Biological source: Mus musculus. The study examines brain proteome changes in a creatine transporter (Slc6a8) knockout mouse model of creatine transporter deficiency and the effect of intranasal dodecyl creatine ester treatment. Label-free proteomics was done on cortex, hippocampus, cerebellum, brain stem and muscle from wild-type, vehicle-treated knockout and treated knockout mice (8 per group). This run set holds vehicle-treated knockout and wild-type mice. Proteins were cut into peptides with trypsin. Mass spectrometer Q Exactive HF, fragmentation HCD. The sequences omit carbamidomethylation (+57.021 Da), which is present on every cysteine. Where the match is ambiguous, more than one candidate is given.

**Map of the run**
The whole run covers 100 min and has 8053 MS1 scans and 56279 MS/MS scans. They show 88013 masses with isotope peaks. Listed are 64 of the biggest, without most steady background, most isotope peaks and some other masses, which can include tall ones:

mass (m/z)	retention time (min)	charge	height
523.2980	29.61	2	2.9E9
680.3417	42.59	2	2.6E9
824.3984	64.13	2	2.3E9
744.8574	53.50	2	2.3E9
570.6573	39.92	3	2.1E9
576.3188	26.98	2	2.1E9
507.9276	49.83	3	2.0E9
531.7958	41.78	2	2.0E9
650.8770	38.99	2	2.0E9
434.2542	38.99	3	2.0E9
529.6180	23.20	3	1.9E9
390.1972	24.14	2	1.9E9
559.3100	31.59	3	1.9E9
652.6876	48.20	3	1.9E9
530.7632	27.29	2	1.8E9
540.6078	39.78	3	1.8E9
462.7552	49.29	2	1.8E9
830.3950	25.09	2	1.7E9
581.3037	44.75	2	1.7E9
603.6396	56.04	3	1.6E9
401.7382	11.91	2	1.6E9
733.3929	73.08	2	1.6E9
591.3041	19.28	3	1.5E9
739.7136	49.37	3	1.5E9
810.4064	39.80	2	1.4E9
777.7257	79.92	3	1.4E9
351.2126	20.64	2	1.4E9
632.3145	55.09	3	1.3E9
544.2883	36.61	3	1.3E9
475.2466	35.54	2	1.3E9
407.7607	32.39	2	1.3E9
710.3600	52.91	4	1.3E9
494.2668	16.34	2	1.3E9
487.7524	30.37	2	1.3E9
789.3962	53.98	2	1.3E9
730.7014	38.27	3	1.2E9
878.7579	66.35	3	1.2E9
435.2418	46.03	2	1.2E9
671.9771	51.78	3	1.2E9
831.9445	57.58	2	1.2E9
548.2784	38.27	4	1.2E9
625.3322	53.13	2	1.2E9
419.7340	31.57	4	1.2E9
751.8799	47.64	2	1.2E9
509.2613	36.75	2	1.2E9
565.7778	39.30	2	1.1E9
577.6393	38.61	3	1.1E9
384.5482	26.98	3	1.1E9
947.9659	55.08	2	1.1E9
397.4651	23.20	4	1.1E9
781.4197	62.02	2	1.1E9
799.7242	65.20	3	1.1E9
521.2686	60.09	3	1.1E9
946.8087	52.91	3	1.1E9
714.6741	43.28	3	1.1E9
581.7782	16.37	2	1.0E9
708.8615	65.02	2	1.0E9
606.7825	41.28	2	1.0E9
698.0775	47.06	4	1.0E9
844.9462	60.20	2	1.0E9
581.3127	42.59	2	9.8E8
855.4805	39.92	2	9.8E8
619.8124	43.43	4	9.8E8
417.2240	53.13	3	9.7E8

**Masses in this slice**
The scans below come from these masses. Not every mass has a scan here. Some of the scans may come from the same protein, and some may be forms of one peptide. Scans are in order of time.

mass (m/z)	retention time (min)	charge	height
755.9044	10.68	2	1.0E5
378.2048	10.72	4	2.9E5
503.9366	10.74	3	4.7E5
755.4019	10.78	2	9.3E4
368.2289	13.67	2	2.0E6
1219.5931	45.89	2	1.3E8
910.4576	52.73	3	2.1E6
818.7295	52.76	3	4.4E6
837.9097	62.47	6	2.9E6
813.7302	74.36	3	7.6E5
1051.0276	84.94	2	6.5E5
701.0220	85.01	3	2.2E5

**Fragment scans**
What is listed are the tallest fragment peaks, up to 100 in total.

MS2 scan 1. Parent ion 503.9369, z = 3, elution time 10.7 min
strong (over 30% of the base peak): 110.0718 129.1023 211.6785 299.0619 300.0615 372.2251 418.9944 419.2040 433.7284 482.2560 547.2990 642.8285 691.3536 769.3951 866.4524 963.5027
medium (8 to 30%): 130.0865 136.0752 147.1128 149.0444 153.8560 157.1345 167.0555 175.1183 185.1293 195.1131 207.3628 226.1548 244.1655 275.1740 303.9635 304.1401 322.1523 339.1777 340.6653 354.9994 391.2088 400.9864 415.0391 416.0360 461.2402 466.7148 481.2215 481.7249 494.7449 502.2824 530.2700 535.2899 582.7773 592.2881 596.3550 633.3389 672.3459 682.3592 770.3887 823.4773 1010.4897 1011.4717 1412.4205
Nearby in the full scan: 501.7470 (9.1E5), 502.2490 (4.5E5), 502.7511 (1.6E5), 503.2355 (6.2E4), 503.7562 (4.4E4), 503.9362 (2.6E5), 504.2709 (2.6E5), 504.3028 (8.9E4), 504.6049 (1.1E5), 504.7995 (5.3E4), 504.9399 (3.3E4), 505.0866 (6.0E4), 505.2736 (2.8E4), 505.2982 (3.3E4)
Ion assignments: 147.1128 is y1 +K | 275.1740 is y3 +GA | 372.2251 is y4 +P | 535.2899 is y5 +Y | 672.3459 is y6 +H | 769.3951 is y7 +P | 866.4524 is y8 +P | 433.7284 is y8++ | 963.5027 is y9 +P | 482.2560 is y9++ | 642.8285 is y12++ +PSH | 691.3536 is y13++ +P | 461.2402 is y13+++ | 226.1548 is b2 +KP | 547.2990 is b5 +PSH | 129.1023 is y1-H2O | 130.0865 is y1-NH3 | 530.2700 is b5-NH3 | 195.1131 is int. PP | 304.1401 is int. PSH-H2O | 322.1523 is int. PSH | 419.2040 is int. PPSH | 592.2881 is int. PPPHY | 110.0718 is imm. H | 136.0752 is imm. Y
Putative IDs: {"KPPSHPPPHYPGAK": 0.99}
Protein: Dysferlin (Dysf, Q9ESD7)

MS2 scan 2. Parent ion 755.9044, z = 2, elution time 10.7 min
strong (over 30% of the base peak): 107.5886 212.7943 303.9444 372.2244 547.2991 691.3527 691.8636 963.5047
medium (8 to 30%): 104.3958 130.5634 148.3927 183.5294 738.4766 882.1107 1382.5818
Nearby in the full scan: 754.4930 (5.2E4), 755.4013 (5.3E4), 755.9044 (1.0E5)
Ion assignments: 372.2244 is y4 | 963.5047 is y9 | 691.3527 is y13++ | 547.2991 is b5
Putative IDs: {"KPPSHPPPHYPGAK at M+1": 0.60, "other": 0.40}
Protein: Dysferlin (Dysf, Q9ESD7), if the peptide is right

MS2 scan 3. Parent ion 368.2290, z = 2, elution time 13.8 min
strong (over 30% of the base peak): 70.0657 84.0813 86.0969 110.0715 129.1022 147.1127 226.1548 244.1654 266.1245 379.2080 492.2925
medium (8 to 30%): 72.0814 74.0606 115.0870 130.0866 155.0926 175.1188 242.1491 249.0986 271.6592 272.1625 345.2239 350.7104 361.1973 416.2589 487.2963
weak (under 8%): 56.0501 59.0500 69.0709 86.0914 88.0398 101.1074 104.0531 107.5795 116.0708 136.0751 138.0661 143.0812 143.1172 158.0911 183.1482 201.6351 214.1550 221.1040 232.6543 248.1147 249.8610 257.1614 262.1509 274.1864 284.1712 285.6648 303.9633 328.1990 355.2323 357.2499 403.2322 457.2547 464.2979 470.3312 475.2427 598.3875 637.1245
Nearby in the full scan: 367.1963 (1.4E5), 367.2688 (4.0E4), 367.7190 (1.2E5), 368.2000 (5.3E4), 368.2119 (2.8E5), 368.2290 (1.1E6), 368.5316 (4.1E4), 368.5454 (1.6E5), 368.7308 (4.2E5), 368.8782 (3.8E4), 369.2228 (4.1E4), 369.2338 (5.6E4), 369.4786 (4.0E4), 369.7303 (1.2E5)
Ion assignments: 147.1127 is y1 +K | 244.1654 is y2 +P | 357.2499 is y3 +L | 379.2080 is b4 | 492.2925 is b5 +L | 129.1022 is y1-H2O | 130.0866 is y1-NH3 | 226.1548 is y2-H2O | 361.1973 is b4-H2O | 143.1172 is a2 | 464.2979 is a5 | 70.0657 is imm. P | 84.0813 is imm. K-NH3 | 86.0969 is imm. L/I | 101.1074 is imm. K | 110.0715 is imm. H
Putative IDs: {"GLHALPK": 0.55, "other": 0.45}
Protein: Slit homolog 3 protein (Slit3, Q9WVB4), if the peptide is right

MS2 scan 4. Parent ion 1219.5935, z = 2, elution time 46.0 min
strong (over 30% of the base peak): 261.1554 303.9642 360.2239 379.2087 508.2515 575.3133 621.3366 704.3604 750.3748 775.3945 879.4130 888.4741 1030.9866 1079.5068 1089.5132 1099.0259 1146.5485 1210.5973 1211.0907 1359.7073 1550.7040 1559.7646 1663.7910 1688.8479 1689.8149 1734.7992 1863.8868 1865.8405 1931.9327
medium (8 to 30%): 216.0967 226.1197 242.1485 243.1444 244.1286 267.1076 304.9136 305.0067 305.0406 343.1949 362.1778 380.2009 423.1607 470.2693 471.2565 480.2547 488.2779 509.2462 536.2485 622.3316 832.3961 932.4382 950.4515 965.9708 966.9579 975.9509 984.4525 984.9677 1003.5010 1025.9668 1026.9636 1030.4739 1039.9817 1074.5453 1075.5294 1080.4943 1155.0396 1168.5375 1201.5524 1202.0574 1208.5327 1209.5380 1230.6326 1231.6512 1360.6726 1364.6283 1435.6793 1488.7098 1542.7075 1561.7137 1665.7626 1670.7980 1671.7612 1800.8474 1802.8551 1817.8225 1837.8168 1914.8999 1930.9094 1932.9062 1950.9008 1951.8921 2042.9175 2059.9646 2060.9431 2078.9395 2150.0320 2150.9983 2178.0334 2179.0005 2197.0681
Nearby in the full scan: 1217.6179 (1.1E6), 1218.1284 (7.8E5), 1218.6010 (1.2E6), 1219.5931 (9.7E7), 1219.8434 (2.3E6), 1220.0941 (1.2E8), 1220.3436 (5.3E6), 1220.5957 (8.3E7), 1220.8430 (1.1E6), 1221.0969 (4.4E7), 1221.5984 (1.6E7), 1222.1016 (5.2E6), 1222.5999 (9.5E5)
Ion assignments: 261.1554 is y2 +NK | 360.2239 is y3 +V | 488.2779 is y4 +Q | 575.3133 is y5 +S | 704.3604 is y6 +E | 775.3945 is y7 +A | 888.4741 is y8 +I | 1003.5010 is y9 +D | 1074.5453 is y10 +A | 1230.6326 is y11 +R | 1359.7073 is y12 +E | 1488.7098 is y13 +E | 1559.7646 is y14 +A | 1817.8225 is y16 +EE | 1930.9094 is y17 +L | 965.9708 is y17++ | 2059.9646 is y18 +E | 1030.4739 is y18++ | 2197.0681 is y19 +H | 1099.0259 is y19++ | 242.1485 is b2 +IQ | 379.2087 is b3 +H | 508.2515 is b4 +E | 621.3366 is b5 +L | 750.3748 is b6 +E | 879.4130 is b7 +E | 950.4515 is b8 +A | 1079.5068 is b9 +E | 1208.5327 is b10 +E | 1364.6283 is b11 +R | 1435.6793 is b12 +A | 1550.7040 is b13 +D | 1663.7910 is b14 +I | 832.3961 is b14++ | 1734.7992 is b15 +A | 1863.8868 is b16 +E | 932.4382 is b16++ | 1950.9008 is b17 +S | 975.9509 is b17++ | 2078.9395 is b18 +Q | 1039.9817 is b18++ | 2178.0334 is b19 +V | 1089.5132 is b19++ | 1146.5485 is b20++ +N | 243.1444 is y2-H2O | 244.1286 is y2-NH3 | 343.1949 is y3-NH3 | 470.2693 is y4-H2O | 471.2565 is y4-NH3 | 1670.7980 is y15-H2O | 1671.7612 is y15-NH3 | 1800.8474 is y16-NH3 | 2042.9175 is y18-NH3 | 2179.0005 is y19-H2O | 362.1778 is b3-NH3 | 1932.9062 is b17-H2O | 966.9579 is b17-H2O++ | 2060.9431 is b18-H2O | 1030.9866 is b18-H2O++ | 1080.4943 is b19-H2O++ | 480.2547 is a4 | 2150.0320 is a19 | 1210.5973 is parent-H2O++ | 1211.0907 is parent-NH3++ | 216.0967 is int. SQ | 267.1076 is int. HE | 1209.5380 is b10 M+1 | 1951.8921 is b17 M+1
Putative IDs: {"IQHELEEAEERADIAESQVNK": 0.50, "LQHELEEAEERADIAESQVNK": 0.50}
The sequence fits with Ile and with Leu.
Protein: Myosin-4 (Myh4, Q5SX39) (or a close relative)

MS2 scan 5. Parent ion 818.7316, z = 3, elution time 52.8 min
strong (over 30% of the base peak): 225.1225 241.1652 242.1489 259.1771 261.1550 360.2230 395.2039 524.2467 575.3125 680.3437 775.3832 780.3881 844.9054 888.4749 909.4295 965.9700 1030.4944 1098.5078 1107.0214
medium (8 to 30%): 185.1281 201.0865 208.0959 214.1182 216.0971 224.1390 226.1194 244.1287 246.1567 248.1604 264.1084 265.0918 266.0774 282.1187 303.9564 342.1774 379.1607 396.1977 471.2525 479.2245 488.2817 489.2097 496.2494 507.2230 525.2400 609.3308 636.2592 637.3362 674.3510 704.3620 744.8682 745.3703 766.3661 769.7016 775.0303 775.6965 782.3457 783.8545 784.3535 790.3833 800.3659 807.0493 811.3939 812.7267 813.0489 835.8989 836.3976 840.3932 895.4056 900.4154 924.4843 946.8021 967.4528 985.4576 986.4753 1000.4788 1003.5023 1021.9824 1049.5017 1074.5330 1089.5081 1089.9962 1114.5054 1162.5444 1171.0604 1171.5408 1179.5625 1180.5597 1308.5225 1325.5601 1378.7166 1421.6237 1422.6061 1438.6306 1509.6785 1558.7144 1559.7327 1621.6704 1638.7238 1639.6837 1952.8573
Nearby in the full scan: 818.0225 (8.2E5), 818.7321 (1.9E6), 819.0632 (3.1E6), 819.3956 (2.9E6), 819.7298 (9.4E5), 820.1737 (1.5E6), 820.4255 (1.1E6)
Ion assignments: 261.1550 is y2 +NK | 360.2230 is y3 +V | 488.2817 is y4 +Q | 575.3125 is y5 +S | 704.3620 is y6 +E | 775.3832 is y7 +A | 888.4749 is y8 +I | 1003.5023 is y9 +D | 1074.5330 is y10 +A | 680.3437 is y12++ +ER | 744.8682 is y13++ +E | 780.3881 is y14++ +A | 844.9054 is y15++ +E | 909.4295 is y16++ +E | 965.9700 is y17++ +L | 1030.4944 is y18++ +E | 1107.0214 is y19++ +H(+15.99) | 1171.0604 is y20++ +Q | 242.1489 is b2 +IQ | 395.2039 is b3 +H(+15.99) | 524.2467 is b4 +E | 637.3362 is b5 +L | 766.3661 is b6 +E | 895.4056 is b7 +E | 783.8545 is b13++ | 840.3932 is b14++ +I | 244.1287 is y2-NH3 | 471.2525 is y4-NH3 | 986.4753 is y9-NH3 | 835.8989 is y15-H2O++ | 836.3976 is y15-NH3++ | 900.4154 is y16-H2O++ | 1021.9824 is y18-NH3++ | 1098.5078 is y19-NH3++ | 1162.5444 is y20-NH3++ | 224.1390 is b2-H2O | 225.1225 is b2-NH3 | 507.2230 is b4-NH3 | 496.2494 is a4 | 609.3308 is a5 | 812.7267 is parent-H2O+++ | 813.0489 is parent-NH3+++ | 185.1281 is int. IA | 201.0865 is int. EA | 214.1182 is int. VN | 216.0971 is int. SQ | 282.1187 is int. QH(+15.99) | 342.1774 is int. QVN | 745.3703 is y13++ M+1 | 784.3535 is b13++ M+1
Putative IDs: {"IQH(+15.99)ELEEAEERADIAESQVNK": 0.45, "LQH(+15.99)ELEEAEERADIAESQVNK": 0.45}
The sequence fits with Ile and with Leu.
Protein: Myosin-4 (Myh4, Q5SX39) (or a close relative)

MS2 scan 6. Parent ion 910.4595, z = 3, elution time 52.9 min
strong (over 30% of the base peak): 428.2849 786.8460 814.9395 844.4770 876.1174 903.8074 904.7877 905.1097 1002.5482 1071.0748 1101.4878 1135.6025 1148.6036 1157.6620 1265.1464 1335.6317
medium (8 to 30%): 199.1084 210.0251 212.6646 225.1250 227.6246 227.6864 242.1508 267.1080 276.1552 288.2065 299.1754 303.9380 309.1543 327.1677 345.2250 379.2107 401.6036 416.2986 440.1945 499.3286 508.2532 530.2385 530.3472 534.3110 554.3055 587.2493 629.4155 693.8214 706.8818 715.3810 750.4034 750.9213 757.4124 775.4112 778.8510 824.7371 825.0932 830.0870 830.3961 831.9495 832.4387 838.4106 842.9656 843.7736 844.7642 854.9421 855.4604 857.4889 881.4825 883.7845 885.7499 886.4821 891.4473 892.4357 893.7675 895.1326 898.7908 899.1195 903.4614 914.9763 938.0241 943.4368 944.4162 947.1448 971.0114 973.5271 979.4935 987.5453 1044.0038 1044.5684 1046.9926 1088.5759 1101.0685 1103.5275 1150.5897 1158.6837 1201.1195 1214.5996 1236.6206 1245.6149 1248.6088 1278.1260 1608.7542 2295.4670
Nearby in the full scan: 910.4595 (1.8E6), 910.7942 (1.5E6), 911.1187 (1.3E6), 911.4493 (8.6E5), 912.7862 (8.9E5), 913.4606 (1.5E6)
Ion assignments: 288.2065 is y2 +LR | 416.2986 is y3 +K | 530.3472 is y4 +N | 629.4155 is y5 +V | 973.5271 is y8 +ESQ | 1044.5684 is y9 +A | 1157.6620 is y10 +I | 750.4034 is y13++ +RAD | 814.9395 is y14++ +E | 914.9763 is y16++ +AE | 979.4935 is y17++ +E | 1044.0038 is y18++ +E | 242.1508 is b2 +IQ | 379.2107 is b3 +H | 530.2385 is b4 +E(+21.98) | 1101.4878 is b9 | 693.8214 is b11++ +ER | 786.8460 is b13++ +AD | 943.4368 is b16++ +IAE | 1278.1260 is b22++ | 225.1250 is b2-NH3 | 904.7877 is parent-NH3+++
Putative IDs: {"IQHELEEAEERADIAESQVNKLR, carrying a sodium ion in place of a proton (+21.982 Da) at an undetermined site": 0.45, "LQHELEEAEERADIAESQVNKLR plus a sodium ion in place of a proton (+21.982 Da), site not determined": 0.45}
The sequence fits with Ile and with Leu.
Protein: Myosin-4 (Myh4, Q5SX39) (or a close relative)

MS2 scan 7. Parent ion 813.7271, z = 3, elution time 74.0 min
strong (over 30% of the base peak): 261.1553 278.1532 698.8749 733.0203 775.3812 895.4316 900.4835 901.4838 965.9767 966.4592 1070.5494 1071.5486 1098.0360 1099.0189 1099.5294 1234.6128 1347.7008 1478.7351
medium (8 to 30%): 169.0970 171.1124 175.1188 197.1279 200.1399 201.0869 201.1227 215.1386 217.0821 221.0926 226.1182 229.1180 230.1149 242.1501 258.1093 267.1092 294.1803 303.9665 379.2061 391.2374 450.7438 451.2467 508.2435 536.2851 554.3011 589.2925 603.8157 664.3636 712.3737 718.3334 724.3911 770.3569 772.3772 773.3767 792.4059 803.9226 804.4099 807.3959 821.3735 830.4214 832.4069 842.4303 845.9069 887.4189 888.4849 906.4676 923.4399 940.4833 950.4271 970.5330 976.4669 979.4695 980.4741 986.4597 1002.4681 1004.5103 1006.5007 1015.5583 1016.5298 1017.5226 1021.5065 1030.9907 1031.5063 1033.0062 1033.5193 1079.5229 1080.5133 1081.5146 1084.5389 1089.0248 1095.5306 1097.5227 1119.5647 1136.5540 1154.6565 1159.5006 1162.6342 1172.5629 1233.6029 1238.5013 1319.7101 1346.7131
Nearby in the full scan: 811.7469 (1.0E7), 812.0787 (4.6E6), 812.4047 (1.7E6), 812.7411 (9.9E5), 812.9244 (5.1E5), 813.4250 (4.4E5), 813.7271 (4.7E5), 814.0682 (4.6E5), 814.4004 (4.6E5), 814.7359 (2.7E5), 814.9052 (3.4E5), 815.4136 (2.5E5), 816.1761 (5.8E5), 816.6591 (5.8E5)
Ion assignments: nothing assigned
Putative IDs: not identified

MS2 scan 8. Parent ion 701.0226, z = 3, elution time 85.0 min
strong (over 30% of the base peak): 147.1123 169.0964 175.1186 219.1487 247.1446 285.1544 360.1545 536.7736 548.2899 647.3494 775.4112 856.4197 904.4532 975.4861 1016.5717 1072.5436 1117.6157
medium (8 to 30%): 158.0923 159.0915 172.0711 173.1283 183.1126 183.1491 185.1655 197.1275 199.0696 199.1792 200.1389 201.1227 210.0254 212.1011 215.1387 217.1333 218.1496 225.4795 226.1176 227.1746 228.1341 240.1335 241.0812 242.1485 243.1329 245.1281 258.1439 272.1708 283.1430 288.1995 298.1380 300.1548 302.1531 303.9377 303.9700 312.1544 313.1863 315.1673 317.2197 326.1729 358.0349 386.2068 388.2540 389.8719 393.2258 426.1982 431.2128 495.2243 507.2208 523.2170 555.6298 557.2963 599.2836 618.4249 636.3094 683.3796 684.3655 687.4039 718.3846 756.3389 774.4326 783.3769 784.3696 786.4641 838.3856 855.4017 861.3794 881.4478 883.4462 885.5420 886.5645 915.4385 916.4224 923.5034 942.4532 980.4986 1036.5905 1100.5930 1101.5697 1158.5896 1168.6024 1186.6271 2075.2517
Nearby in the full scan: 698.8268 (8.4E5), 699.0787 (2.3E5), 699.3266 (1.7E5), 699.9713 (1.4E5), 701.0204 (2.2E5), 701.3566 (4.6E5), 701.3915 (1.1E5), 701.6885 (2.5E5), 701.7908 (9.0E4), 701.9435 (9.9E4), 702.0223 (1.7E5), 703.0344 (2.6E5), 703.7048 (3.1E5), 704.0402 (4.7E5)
Ion assignments: 147.1123 is y1 +K | 218.1496 is y2 +A | 317.2197 is y3 +V | 388.2540 is y4 +A | 548.2899 is y5 +C | 647.3494 is y6 +V | 775.4112 is y7 +Q | 904.4532 is y8 +E | 975.4861 is y9 +A | 1072.5436 is y10 +P | 536.7736 is y10++ | 247.1446 is b2 +FV | 916.4224 is b7 | 200.1389 is y2-H2O | 201.1227 is y2-NH3 | 1168.6024 is y11-NH3 | 219.1487 is a2 | 242.1485 is int. AVA | 298.1380 is int. PAE | 360.1545 is int. PFD | 426.1982 is int. PAEQ | 507.2208 is int. FPFD | 523.2170 is int. PFDY
Putative IDs: {"FVFPFDYLPAEQVCAVAK": 0.99}
Protein: Dysferlin (Dysf, Q9ESD7)

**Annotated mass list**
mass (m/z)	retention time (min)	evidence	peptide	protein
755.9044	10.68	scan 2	KPPSHPPPHYPGAK at M+1 (uncertain)	Dysf, if the peptide is right
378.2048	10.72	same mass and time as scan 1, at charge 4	KPPSHPPPHYPGAK	Dysf
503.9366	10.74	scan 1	KPPSHPPPHYPGAK	Dysf
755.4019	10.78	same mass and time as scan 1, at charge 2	KPPSHPPPHYPGAK	Dysf
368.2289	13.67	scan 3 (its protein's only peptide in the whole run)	GLHALPK (uncertain)	Slit3, if the peptide is right (rests on one peptide)
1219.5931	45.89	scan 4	IQHELEEAEERADIAESQVNK (I or L uncertain)	Myh4 (or a close relative)
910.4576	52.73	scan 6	IQHELEEAEERADIAESQVNKLR, carrying a sodium ion in place of a proton (+21.982 Da) at an undetermined site (I or L uncertain)	Myh4 (or a close relative)
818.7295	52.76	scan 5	IQH(+15.99)ELEEAEERADIAESQVNK (I or L uncertain)	Myh4 (or a close relative)
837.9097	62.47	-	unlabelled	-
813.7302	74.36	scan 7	unlabelled	-
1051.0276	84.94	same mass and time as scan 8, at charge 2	FVFPFDYLPAEQVCAVAK	Dysf
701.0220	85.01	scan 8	FVFPFDYLPAEQVCAVAK	Dysf

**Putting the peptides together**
- Scans 1 and 8: 2 peptides of Dysferlin (Dysf, Q9ESD7). These scans cover residues 190-203 and 1881-1898 of its 2090 residues. Scan 2 may belong here too.
- Scans 4, 5 and 6: 2 peptides of Myosin-4 (Myh4, Q5SX39). These scans cover residues 1903-1925 of its 1939 residues. Each could also come from a close relative.